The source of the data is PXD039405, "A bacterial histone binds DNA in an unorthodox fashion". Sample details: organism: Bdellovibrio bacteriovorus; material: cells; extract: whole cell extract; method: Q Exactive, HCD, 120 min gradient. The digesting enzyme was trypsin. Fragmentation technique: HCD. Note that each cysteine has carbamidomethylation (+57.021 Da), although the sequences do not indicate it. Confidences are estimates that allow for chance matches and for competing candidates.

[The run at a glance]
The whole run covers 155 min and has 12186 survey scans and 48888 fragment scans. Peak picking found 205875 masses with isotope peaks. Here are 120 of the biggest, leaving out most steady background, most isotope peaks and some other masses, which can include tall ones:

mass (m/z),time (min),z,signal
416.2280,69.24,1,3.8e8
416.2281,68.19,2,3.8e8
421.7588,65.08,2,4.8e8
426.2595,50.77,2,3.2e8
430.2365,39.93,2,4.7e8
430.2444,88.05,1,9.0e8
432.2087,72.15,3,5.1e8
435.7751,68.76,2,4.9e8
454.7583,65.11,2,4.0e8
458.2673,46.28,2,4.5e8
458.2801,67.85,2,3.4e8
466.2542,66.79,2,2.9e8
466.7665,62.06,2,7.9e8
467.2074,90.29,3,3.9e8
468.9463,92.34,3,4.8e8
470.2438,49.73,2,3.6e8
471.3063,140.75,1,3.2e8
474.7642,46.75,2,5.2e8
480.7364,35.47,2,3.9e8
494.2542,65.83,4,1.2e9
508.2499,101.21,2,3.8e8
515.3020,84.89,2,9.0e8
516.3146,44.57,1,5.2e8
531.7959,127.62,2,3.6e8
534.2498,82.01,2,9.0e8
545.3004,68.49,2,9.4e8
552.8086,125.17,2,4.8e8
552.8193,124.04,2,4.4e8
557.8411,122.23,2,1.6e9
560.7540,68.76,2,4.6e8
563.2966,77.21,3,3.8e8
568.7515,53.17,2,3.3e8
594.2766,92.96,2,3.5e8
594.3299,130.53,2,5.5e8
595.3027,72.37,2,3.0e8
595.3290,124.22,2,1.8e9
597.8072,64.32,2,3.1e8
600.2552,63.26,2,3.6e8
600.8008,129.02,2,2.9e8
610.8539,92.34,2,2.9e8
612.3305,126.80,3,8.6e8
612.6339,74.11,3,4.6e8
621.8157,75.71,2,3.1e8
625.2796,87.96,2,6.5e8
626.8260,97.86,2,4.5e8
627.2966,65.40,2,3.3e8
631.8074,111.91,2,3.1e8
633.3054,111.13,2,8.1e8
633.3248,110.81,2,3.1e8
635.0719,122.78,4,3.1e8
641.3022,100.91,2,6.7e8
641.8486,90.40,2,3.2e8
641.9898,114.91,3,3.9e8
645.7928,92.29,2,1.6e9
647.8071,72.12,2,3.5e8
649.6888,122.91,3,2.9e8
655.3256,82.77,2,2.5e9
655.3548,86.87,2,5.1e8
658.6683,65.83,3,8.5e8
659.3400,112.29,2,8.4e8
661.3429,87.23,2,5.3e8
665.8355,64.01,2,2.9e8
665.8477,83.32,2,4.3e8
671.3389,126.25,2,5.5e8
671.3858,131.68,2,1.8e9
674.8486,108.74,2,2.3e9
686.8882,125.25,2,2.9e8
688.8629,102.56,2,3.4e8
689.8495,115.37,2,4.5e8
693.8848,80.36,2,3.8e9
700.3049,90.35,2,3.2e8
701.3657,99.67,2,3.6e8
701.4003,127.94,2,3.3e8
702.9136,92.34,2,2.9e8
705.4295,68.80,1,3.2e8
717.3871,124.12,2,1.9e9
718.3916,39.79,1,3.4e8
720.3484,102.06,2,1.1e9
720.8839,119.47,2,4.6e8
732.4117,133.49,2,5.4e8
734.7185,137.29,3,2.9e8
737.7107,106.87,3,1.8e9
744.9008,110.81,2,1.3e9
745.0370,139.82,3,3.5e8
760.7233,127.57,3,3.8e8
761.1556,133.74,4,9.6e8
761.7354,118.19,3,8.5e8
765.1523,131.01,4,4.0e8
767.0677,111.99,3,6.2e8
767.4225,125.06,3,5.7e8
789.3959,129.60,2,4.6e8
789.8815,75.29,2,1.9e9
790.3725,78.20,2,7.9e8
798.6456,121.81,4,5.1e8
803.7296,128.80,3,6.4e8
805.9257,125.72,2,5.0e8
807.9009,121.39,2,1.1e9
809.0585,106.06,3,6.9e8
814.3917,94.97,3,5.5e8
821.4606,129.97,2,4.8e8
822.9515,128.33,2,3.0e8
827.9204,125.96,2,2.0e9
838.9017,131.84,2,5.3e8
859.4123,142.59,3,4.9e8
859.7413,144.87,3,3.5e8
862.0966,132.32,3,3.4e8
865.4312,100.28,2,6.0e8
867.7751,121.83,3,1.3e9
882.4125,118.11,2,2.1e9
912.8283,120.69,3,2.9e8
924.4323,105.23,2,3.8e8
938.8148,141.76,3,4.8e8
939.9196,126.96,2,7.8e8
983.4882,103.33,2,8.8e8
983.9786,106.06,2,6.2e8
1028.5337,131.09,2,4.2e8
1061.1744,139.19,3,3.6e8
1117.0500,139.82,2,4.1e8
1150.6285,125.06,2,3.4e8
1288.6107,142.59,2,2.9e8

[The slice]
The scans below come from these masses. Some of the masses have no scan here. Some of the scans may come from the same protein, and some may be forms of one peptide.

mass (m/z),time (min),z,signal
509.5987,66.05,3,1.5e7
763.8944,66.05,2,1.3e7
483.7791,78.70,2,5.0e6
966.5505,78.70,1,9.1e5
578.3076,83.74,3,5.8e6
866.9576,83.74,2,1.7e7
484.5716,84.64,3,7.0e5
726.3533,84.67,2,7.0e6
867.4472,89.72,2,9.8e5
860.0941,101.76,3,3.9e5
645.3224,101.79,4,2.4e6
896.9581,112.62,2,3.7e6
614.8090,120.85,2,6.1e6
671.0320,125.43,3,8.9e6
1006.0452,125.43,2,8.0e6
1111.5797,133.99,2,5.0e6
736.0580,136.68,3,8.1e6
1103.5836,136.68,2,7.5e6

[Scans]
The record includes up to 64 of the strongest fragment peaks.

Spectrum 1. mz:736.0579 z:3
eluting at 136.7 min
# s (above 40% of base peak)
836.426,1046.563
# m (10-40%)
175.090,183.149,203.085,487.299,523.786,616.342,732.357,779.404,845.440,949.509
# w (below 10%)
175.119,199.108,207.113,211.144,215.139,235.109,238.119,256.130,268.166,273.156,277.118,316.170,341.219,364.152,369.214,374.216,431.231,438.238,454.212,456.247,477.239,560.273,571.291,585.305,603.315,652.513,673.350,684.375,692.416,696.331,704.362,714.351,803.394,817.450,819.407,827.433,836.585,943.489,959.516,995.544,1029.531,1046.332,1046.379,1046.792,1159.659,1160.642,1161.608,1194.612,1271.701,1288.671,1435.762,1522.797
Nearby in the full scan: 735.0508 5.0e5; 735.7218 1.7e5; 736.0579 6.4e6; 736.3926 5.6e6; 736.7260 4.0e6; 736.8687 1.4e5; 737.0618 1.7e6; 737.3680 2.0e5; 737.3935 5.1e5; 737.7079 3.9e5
Suggested sequence: AMIPTGLSFEIPLGYEIQAR - firm, 99%
Source protein: Deoxyuridine 5'-triphosphate nucleotidohydrolase (dut, P61906)
Assigned peaks: {"175.119": "y1", "374.216": "y3", "487.299": "y4", "616.342": "y5", "779.404": "y6", "836.426": "y7", "949.509": "y8", "1046.563": "y9", "523.786": "y9^2", "1159.659": "y10", "1435.762": "y12", "1522.797": "y13", "203.085": "b2", "316.170": "b3", "571.291": "b6", "684.375": "b7", "819.407": "y7-17", "1029.531": "y9-17", "175.090": "a2", "183.149": "int IP-28", "199.108": "int PT", "207.113": "int SF-28", "211.144": "int IP", "235.109": "int SF", "238.119": "int PTG-18", "256.130": "int PTG", "268.166": "int PLG", "277.118": "int FE", "364.152": "int SFE", "369.214": "int IPTG", "431.231": "int PLGY", "456.247": "int PTGLS", "560.273": "int PLGYE", "603.315": "int PTGLSF"}

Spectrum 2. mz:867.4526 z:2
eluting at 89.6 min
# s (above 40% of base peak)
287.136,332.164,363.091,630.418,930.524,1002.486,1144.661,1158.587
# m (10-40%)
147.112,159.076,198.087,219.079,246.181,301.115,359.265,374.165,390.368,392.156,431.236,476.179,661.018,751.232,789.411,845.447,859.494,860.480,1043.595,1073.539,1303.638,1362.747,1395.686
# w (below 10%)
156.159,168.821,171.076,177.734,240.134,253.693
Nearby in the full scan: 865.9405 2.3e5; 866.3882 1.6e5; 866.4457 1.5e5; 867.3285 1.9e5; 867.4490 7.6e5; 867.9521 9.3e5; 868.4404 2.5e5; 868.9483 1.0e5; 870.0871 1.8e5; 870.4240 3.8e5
Suggested sequence: SAQSSETIANN[+0.9840]TGILVK - fair, 80% or SAQSSETIAN[+0.9840]NTGILVK - speculative, 15%
The site of the modification is ambiguous.
Source protein: Methyl-accepting chemotaxis protein (mcpA, Q6MJE7)
Assigned peaks for the first candidate: {"147.112": "y1", "246.181": "y2", "359.265": "y3", "630.418": "y6", "859.494": "y8", "930.524": "y9", "1043.595": "y10", "1144.661": "y11", "159.076": "b2", "287.136": "b3", "374.165": "b4", "301.115": "int ANN[+0.9840]"}

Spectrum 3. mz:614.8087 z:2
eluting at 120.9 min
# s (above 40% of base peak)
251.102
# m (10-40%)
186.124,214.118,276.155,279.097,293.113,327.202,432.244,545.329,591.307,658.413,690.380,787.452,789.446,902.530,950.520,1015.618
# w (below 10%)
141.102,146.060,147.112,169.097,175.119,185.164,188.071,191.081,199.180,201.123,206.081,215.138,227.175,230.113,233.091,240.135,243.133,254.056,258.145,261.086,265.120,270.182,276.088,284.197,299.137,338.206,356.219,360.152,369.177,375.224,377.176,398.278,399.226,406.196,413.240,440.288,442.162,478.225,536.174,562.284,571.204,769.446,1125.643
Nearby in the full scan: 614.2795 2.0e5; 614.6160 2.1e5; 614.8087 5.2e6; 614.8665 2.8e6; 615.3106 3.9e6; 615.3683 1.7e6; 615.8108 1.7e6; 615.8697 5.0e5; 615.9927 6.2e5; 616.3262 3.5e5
Suggested sequence: DYYEILGVEK - firm, 99%
Source protein: Chaperone protein DnaJ (dnaJ, Q6MNG0)
Assigned peaks: {"147.112": "y1", "276.155": "y2", "375.224": "y3", "432.244": "y4", "545.329": "y5", "658.413": "y6", "787.452": "y7", "950.520": "y8", "279.097": "b2", "442.162": "b3", "571.204": "b4", "258.145": "y2-18", "769.446": "y7-18", "261.086": "b2-18", "251.102": "a2", "199.180": "int IL-28", "215.138": "int EI-28", "227.175": "int IL", "243.133": "int EI", "265.120": "int YE-28", "270.182": "int LGV", "284.197": "int ILG", "293.113": "int YE", "338.206": "int EIL-18", "356.219": "int EIL", "399.226": "int LGVE", "406.196": "int YEI", "413.240": "int EILG"}
Probably mixed in: NVLLVVITSDR, charge 2, m/z 614.87; its peaks: y1 175.119, b2 214.118, b3 327.202, y3 377.176, b4 440.288, y4 478.225, y5 591.307, y6 690.380, y7 789.446, y8 902.530, y9 1015.618

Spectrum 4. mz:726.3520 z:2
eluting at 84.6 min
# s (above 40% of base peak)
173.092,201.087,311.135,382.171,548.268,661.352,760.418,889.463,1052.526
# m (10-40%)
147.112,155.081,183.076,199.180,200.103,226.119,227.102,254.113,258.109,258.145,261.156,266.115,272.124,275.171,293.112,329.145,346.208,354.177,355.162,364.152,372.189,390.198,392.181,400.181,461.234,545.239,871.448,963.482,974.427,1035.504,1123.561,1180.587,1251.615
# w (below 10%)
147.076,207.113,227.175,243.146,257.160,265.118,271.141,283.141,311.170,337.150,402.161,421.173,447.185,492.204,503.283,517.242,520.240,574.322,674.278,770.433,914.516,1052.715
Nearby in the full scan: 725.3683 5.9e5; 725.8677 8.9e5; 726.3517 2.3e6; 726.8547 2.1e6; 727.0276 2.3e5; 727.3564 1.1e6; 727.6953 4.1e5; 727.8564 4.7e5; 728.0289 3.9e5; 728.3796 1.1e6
Suggested sequence: EAAGAYEVLSDAQK - firm, 99%
Source protein: Chaperone protein DnaJ (dnaJ, Q6MNG0)
Assigned peaks: {"147.112": "y1", "275.171": "y2", "346.208": "y3", "461.234": "y4", "548.268": "y5", "661.352": "y6", "760.418": "y7", "889.463": "y8", "1052.526": "y9", "1123.561": "y10", "1180.587": "y11", "1251.615": "y12", "201.087": "b2", "272.124": "b3", "329.145": "b4", "400.181": "b5", "257.160": "y2-18", "258.145": "y2-17", "871.448": "y8-18", "1035.504": "y9-17", "183.076": "b2-18", "254.113": "b3-18", "311.135": "b4-18", "382.171": "b5-18", "545.239": "b6-18", "674.278": "b7-18", "173.092": "a2", "372.189": "a5", "200.103": "int AQ", "265.118": "int YE-28", "271.141": "int AAGA", "293.112": "int YE", "364.152": "int AYE", "392.181": "int YEV", "402.161": "int SDAQ", "421.173": "int GAYE"}
Probably mixed in: LLNM[+15.9949]EM[+15.9949]LAIENK, charge 2, m/z 725.87; its peaks: b2 227.175, y2 261.156, y3 390.198, y4 503.283, y5 574.322, y8 963.482

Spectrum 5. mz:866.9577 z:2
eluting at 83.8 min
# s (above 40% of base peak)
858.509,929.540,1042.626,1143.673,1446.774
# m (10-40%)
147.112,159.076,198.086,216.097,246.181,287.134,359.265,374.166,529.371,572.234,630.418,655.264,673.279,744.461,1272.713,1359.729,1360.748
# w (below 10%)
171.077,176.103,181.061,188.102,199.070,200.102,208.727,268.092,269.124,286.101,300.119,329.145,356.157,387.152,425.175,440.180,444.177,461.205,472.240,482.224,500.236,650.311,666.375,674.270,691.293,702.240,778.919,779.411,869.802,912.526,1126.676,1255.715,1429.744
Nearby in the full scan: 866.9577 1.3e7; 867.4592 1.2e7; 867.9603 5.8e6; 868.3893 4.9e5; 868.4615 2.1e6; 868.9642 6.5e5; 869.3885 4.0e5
Suggested sequence: SAQSSETIANNTGILVK - firm, 99%
Source protein: Methyl-accepting chemotaxis protein (mcpA, Q6MJE7)
Assigned peaks: {"147.112": "y1", "246.181": "y2", "359.265": "y3", "529.371": "y5", "630.418": "y6", "744.461": "y7", "858.509": "y8", "929.540": "y9", "1042.626": "y10", "1143.673": "y11", "1272.713": "y12", "1446.774": "y14", "159.076": "b2", "287.134": "b3", "374.166": "b4", "691.293": "b7", "1429.744": "y14-17", "778.919": "y15-18^2", "779.411": "y15-17^2", "269.124": "b3-18", "356.157": "b4-18", "444.177": "b5-17", "572.234": "b6-18", "673.279": "b7-18", "188.102": "int QS-28", "198.086": "int QS-18", "200.102": "int AQ", "216.097": "int QS"}

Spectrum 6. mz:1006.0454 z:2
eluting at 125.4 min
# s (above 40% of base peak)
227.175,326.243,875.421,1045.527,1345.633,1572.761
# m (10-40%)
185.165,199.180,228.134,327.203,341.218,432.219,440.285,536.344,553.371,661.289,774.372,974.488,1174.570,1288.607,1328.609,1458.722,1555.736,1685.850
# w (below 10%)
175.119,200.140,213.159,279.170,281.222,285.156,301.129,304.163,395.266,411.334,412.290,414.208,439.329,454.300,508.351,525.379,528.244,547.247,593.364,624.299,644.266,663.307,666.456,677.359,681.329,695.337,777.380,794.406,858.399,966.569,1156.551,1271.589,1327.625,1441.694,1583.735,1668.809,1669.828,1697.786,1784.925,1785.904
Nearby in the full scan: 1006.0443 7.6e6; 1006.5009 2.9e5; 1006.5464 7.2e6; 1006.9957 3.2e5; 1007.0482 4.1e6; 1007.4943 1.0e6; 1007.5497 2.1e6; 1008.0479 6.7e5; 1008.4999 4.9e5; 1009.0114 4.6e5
Suggested sequence: IIVINLGNEAVTINDQER - firm, 99%
Source protein: Deoxyuridine 5'-triphosphate nucleotidohydrolase (dut, P61906)
Assigned peaks: {"175.119": "y1", "304.163": "y2", "432.219": "y3", "547.247": "y4", "661.289": "y5", "774.372": "y6", "875.421": "y7", "974.488": "y8", "1045.527": "y9", "1174.570": "y10", "1288.607": "y11", "1345.633": "y12", "1458.722": "y13", "1572.761": "y14", "1685.850": "y15", "1784.925": "y16", "227.175": "b2", "326.243": "b3", "439.329": "b4", "553.371": "b5", "666.456": "b6", "966.569": "b9", "414.208": "y3-18", "644.266": "y5-17", "858.399": "y7-17", "1156.551": "y10-18", "1271.589": "y11-17", "1327.625": "y12-18", "1328.609": "y12-17", "1441.694": "y13-17", "1555.736": "y14-17", "1668.809": "y15-17", "536.344": "b5-17", "199.180": "a2", "411.334": "a4", "525.379": "a5", "185.165": "int IV-28", "200.140": "int IN-28", "213.159": "int IV", "228.134": "int IN", "285.156": "int NLG", "327.203": "int VIN", "341.218": "int INL", "440.285": "int IVIN"}

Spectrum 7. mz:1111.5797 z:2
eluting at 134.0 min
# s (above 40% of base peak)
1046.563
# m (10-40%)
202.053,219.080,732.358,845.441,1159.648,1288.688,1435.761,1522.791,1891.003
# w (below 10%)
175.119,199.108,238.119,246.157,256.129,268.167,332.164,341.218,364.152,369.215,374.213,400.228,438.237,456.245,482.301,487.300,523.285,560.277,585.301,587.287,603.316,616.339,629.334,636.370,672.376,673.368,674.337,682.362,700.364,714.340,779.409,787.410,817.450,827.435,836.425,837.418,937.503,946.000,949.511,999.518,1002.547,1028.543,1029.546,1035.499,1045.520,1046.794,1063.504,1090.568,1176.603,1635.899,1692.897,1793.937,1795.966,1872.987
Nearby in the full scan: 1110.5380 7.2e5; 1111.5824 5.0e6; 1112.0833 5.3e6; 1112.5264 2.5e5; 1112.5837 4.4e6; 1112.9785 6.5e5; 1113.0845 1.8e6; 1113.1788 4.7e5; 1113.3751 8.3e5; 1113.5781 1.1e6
Relative to scan 1, this peptide measures about 15.99 Da heavier. The peaks in common include that scan's y5, y6, y7, y8, y9, y10, y12 and y13. Moved by the same mass: scan 1's b2 to 219.080, b3 to 332.164, b6 to 587.287, b7 to 700.364.
Suggested sequence: AM[+15.9949]IPTGLSFEIPLGYEIQAR - firm, 99%
Source protein: Deoxyuridine 5'-triphosphate nucleotidohydrolase (dut, P61906)
Assigned peaks: {"175.119": "y1", "246.157": "y2", "374.213": "y3", "487.300": "y4", "616.339": "y5", "779.409": "y6", "836.425": "y7", "949.511": "y8", "1046.563": "y9", "1159.648": "y10", "1288.688": "y11", "1435.761": "y12", "1522.791": "y13", "1692.897": "y15", "1793.937": "y16", "1891.003": "y17", "946.000": "y17^2", "1002.547": "y18^2", "219.080": "b2", "332.164": "b3", "587.287": "b6", "700.364": "b7", "787.410": "b8", "1063.504": "b10", "1176.603": "b11", "1028.543": "y9-18", "1029.546": "y9-17", "1872.987": "y17-18", "268.167": "b3-64", "523.285": "b6-64", "636.370": "b7-64", "682.362": "b7-18", "999.518": "b10-64", "672.376": "a7", "199.108": "int PT", "238.119": "int PTG-18", "256.129": "int PTG", "364.152": "int SFE", "369.215": "int IPTG", "456.245": "int PTGLS", "603.316": "int PTGLSF"}

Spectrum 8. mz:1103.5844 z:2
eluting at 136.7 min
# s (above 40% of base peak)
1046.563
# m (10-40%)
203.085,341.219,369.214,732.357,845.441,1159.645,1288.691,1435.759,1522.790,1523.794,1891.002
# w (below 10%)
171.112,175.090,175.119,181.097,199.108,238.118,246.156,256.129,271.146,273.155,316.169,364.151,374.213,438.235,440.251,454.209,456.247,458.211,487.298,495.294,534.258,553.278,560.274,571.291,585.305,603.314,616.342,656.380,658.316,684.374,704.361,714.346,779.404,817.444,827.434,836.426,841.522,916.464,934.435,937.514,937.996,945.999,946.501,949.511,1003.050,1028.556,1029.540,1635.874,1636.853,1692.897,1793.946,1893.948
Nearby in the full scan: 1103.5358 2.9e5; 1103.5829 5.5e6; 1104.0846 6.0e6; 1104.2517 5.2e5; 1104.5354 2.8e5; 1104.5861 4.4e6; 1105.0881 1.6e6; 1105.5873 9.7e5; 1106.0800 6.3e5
The same neutral mass as scan 1, at another charge and at about the same time. The peaks in common include that scan's y5, y6, y7, y8, y9, y10, y12 and y13.
Suggested sequence: AMIPTGLSFEIPLGYEIQAR - firm, 99%
Source protein: Deoxyuridine 5'-triphosphate nucleotidohydrolase (dut, P61906)
Assigned peaks: {"175.119": "y1", "246.156": "y2", "374.213": "y3", "487.298": "y4", "616.342": "y5", "779.404": "y6", "836.426": "y7", "949.511": "y8", "1046.563": "y9", "1159.645": "y10", "1288.691": "y11", "1435.759": "y12", "1522.790": "y13", "1635.874": "y14", "1692.897": "y15", "1793.946": "y16", "1891.002": "y17", "945.999": "y17^2", "203.085": "b2", "316.169": "b3", "571.291": "b6", "684.374": "b7", "1028.556": "y9-18", "1029.540": "y9-17", "553.278": "b6-18", "175.090": "a2", "656.380": "a7", "171.112": "int GL", "181.097": "int PT-18", "199.108": "int PT", "238.118": "int PTG-18", "256.129": "int PTG", "364.151": "int SFE", "369.214": "int IPTG", "456.247": "int PTGLS", "534.258": "int YEIQ", "560.274": "int PLGYE", "603.314": "int PTGLSF", "946.501": "y17^2 iso1", "1523.794": "y13 iso1"}

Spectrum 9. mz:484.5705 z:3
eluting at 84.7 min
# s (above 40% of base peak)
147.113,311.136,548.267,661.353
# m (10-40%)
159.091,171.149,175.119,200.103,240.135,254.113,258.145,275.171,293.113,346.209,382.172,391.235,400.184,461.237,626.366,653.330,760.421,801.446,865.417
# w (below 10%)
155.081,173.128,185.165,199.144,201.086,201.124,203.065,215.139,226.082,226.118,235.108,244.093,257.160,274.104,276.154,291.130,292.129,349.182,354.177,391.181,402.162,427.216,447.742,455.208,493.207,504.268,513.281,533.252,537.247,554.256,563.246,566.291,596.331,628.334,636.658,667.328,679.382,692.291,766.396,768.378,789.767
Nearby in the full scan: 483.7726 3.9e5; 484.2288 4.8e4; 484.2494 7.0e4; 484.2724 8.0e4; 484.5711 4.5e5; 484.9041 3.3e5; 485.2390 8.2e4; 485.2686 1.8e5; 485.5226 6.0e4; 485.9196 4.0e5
Same neutral mass as scan 4, in a different charge state and at about the same time. Recurring here: that scan's b5, y1, y2, y3, y4, y5, y6 and y7.
Suggested sequence: EAAGAYEVLSDAQK - firm, 99%
Source protein: Chaperone protein DnaJ (dnaJ, Q6MNG0)
Assigned peaks: {"147.113": "y1", "275.171": "y2", "346.209": "y3", "461.237": "y4", "548.267": "y5", "661.353": "y6", "760.421": "y7", "201.086": "b2", "400.184": "b5", "563.246": "b6", "692.291": "b7", "257.160": "y2-18", "258.145": "y2-17", "254.113": "b3-18", "311.136": "b4-18", "382.172": "b5-18", "173.128": "int LS-28", "200.103": "int AQ", "201.124": "int LS", "203.065": "int SD", "235.108": "int AY", "274.104": "int SDA", "292.129": "int GAY", "293.113": "int YE", "402.162": "int SDAQ"}

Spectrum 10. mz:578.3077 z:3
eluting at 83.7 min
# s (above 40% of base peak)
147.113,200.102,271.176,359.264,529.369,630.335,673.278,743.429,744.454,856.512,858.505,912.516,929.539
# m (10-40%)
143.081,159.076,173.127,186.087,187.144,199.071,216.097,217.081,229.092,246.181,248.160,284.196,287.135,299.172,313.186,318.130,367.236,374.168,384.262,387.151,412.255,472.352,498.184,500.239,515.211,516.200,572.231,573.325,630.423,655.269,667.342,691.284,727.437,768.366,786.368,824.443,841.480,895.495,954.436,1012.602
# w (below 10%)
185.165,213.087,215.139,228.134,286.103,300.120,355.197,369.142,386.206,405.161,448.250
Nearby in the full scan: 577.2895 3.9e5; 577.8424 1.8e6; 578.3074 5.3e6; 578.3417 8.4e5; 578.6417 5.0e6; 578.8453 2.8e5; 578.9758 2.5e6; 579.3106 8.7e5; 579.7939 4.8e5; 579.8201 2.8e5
Same neutral mass as scan 5, in a different charge state and at about the same time. Recurring here: that scan's y1, y2, y3, y5, y6, y7, y8 and y9.
Suggested sequence: SAQSSETIANNTGILVK - firm, 99%
Source protein: Methyl-accepting chemotaxis protein (mcpA, Q6MJE7)
Assigned peaks: {"147.113": "y1", "246.181": "y2", "359.264": "y3", "472.352": "y4", "529.369": "y5", "630.423": "y6", "744.454": "y7", "858.505": "y8", "929.539": "y9", "159.076": "b2", "287.135": "b3", "374.168": "b4", "691.284": "b7", "727.437": "y7-17", "841.480": "y8-17", "912.516": "y9-17", "572.231": "b6-18", "673.278": "b7-18", "786.368": "b8-18", "186.087": "int AN", "187.144": "int TI-28", "199.071": "int SE-18", "215.139": "int TI", "216.097": "int QS", "217.081": "int SE", "229.092": "int NN", "284.196": "int GIL", "300.120": "int SET-18", "318.130": "int SET", "386.206": "int NTGI", "405.161": "int SSET"}
Probably mixed in: AAGVLLGPEVTK, charge 2, m/z 577.84; its peaks: b2 143.081, b3 200.102, y2 248.160, b4 299.172, b5 412.255, y5 573.325, y7 743.429, y8 856.512, y10 1012.602

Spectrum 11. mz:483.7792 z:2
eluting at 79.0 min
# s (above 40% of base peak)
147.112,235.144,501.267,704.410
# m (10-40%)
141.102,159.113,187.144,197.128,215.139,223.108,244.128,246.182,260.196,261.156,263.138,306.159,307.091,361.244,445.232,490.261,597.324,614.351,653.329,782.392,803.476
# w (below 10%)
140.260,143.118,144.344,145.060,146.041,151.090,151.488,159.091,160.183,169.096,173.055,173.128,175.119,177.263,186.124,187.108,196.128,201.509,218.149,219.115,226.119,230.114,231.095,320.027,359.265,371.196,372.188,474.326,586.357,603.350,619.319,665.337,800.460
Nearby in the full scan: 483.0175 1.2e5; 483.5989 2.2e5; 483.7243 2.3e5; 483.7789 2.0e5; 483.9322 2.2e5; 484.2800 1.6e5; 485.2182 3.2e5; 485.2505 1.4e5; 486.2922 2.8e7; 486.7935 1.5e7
Suggested sequence: YVTEITLK - firm, 99%
Source protein: Chaperone protein DnaJ (dnaJ, Q6MNG0)
Assigned peaks: {"147.112": "y1", "260.196": "y2", "361.244": "y3", "474.326": "y4", "704.410": "y6", "803.476": "y7", "263.138": "b2", "235.144": "a2"}

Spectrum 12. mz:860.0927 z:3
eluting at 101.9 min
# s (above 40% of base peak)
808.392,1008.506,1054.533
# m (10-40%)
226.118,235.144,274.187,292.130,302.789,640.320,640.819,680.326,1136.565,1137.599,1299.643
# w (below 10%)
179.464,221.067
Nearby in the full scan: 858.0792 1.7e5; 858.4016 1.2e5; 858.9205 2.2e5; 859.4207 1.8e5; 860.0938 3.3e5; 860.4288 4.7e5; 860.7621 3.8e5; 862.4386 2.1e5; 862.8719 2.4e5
Suggested sequence: KLENFHGDLPQYQSLGASGFDVR - good, 90%
Source protein: Deoxyuridine 5'-triphosphate nucleotidohydrolase (dut, P61906)
Assigned peaks: {"274.187": "y2", "680.326": "y6", "808.392": "y8", "1008.506": "y10", "1136.565": "y11", "1299.643": "y12", "1054.533": "b9", "640.320": "b11^2", "226.118": "int PQ", "292.130": "int QY", "640.819": "b11^2 iso1"}

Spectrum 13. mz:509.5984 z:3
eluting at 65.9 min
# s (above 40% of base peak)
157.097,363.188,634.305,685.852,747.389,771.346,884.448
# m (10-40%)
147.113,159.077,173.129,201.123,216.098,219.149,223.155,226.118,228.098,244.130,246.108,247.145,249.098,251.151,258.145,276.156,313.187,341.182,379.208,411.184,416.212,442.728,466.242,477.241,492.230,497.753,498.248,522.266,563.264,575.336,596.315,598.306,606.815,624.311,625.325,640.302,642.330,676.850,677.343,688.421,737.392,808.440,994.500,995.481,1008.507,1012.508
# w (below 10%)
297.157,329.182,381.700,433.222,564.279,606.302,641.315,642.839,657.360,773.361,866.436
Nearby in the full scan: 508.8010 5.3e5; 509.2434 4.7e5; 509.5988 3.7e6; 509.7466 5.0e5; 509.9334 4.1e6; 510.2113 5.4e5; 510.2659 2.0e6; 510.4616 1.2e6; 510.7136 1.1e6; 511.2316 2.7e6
Suggested sequence: GVSASIQHIAAESEK - firm, 99%
Source protein: Methyl-accepting chemotaxis protein (mcpA, Q6MJE7)
Assigned peaks: {"147.113": "y1", "276.156": "y2", "363.188": "y3", "492.230": "y4", "563.264": "y5", "634.305": "y6", "747.389": "y7", "884.448": "y8", "442.728": "y8^2", "1012.508": "y9", "606.815": "y11^2", "642.330": "y12^2", "685.852": "y13^2", "157.097": "b2", "244.130": "b3", "258.145": "y2-18", "866.436": "y8-18", "994.500": "y9-18", "995.481": "y9-17", "497.753": "y9-18^2", "498.248": "y9-17^2", "598.306": "y11-17^2", "676.850": "y13-18^2", "677.343": "y13-17^2", "226.118": "b3-18", "297.157": "b4-18", "625.325": "b7-18", "381.700": "b8-18^2", "159.077": "int SA", "173.129": "int SI-28", "201.123": "int SI", "223.155": "int HI-28", "228.098": "int SAS-18", "246.108": "int SAS", "251.151": "int HI", "329.182": "int SIQ", "379.208": "int IQH", "466.242": "int SIQH"}

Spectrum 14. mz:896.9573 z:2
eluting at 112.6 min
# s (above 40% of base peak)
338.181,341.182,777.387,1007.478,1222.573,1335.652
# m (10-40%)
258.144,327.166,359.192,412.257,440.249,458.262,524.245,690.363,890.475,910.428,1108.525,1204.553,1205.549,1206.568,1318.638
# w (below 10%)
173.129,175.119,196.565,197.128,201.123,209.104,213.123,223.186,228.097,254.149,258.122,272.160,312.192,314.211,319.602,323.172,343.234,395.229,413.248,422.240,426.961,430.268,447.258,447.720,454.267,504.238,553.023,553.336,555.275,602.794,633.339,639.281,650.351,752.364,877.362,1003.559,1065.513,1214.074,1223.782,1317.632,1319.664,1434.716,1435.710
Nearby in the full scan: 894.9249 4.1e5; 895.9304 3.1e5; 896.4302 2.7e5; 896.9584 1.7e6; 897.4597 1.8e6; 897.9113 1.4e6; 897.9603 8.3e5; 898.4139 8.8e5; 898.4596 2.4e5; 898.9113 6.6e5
Suggested sequence: SGLTVLNTPGTIDADYR - firm, 99%
Source protein: Deoxyuridine 5'-triphosphate nucleotidohydrolase (dut, P61906)
Assigned peaks: {"175.119": "y1", "338.181": "y2", "524.245": "y4", "639.281": "y5", "752.364": "y6", "910.428": "y8", "1007.478": "y9", "504.238": "y9^2", "1108.525": "y10", "1222.573": "y11", "1335.652": "y12", "1434.716": "y13", "258.144": "b3", "359.192": "b4", "458.262": "b5", "1204.553": "y11-18", "1205.549": "y11-17", "1317.632": "y12-18", "1318.638": "y12-17", "341.182": "b4-18", "440.249": "b5-18", "553.336": "b6-18", "430.268": "a5", "173.129": "int TV-28", "201.123": "int TV", "254.149": "int GLT-18", "272.160": "int GLT", "555.275": "int PGTIDA", "1435.710": "y13 iso1"}

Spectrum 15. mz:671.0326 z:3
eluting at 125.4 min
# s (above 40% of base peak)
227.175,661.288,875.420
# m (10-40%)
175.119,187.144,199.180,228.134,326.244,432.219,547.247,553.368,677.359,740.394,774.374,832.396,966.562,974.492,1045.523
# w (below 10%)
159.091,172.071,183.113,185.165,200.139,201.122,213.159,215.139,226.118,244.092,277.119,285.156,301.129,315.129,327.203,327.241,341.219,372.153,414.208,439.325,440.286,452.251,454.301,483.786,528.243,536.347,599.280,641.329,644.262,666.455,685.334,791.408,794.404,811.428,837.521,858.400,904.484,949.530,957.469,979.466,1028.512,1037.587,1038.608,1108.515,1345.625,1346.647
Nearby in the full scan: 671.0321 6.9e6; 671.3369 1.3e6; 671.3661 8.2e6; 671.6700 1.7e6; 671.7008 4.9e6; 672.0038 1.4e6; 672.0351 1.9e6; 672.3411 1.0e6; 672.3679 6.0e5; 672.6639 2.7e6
The same neutral mass as scan 6, in a different charge state and at about the same time. Shared peaks include scan 6's y3, y4, y5, y6, y7, y8, y9 and y12.
Suggested sequence: IIVINLGNEAVTINDQER - firm, 99%
Source protein: Deoxyuridine 5'-triphosphate nucleotidohydrolase (dut, P61906)
Assigned peaks: {"175.119": "y1", "432.219": "y3", "547.247": "y4", "661.288": "y5", "774.374": "y6", "875.420": "y7", "974.492": "y8", "1045.523": "y9", "1345.625": "y12", "227.175": "b2", "326.244": "b3", "439.325": "b4", "553.368": "b5", "666.455": "b6", "837.521": "b8", "966.562": "b9", "414.208": "y3-18", "644.262": "y5-17", "858.400": "y7-17", "957.469": "y8-17", "536.347": "b5-17", "949.530": "b9-17", "199.180": "a2", "172.071": "int GN", "183.113": "int VT-18", "185.165": "int IV-28", "187.144": "int TI-28", "200.139": "int IN-28", "201.122": "int VT", "213.159": "int IV", "215.139": "int TI", "228.134": "int IN", "244.092": "int NE", "285.156": "int NLG", "315.129": "int NEA", "327.203": "int VIN", "341.219": "int INL", "372.153": "int GNEA", "440.286": "int IVIN"}

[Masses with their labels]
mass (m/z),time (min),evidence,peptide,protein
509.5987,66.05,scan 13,GVSASIQHIAAESEK,mcpA
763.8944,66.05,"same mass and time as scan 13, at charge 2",GVSASIQHIAAESEK,mcpA
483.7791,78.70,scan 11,YVTEITLK,dnaJ
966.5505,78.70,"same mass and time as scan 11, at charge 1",YVTEITLK,dnaJ
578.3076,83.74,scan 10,SAQSSETIANNTGILVK,mcpA
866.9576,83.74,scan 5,SAQSSETIANNTGILVK,mcpA
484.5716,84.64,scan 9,EAAGAYEVLSDAQK,dnaJ
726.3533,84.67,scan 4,EAAGAYEVLSDAQK,dnaJ
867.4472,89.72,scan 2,SAQSSETIANN[+0.9840]TGILVK (site uncertain),mcpA
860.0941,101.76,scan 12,KLENFHGDLPQYQSLGASGFDVR,dut
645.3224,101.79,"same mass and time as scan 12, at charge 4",KLENFHGDLPQYQSLGASGFDVR,dut
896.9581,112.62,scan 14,SGLTVLNTPGTIDADYR,dut
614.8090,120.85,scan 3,DYYEILGVEK,dnaJ
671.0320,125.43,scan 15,IIVINLGNEAVTINDQER,dut
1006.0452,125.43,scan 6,IIVINLGNEAVTINDQER,dut
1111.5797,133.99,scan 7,AM[+15.9949]IPTGLSFEIPLGYEIQAR,dut
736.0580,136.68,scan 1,AMIPTGLSFEIPLGYEIQAR,dut
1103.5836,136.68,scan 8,AMIPTGLSFEIPLGYEIQAR,dut

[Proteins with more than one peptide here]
- Scans 1, 6, 7, 8, 12, 14 and 15: 4 peptides of Deoxyuridine 5'-triphosphate nucleotidohydrolase (dut, P61906). These scans cover residues 10-32, 47-66, 75-91 and 96-113 of its 149 residues.
- Scans 2, 5, 10 and 13: 2 peptides of Methyl-accepting chemotaxis protein (mcpA, Q6MJE7). These scans cover residues 671-702 of its 716 residues.
- Scans 3, 4, 9 and 11: 3 peptides of Chaperone protein DnaJ (dnaJ, Q6MNG0). These scans cover residues 6-15, 50-63 and 127-134 of its 371 residues.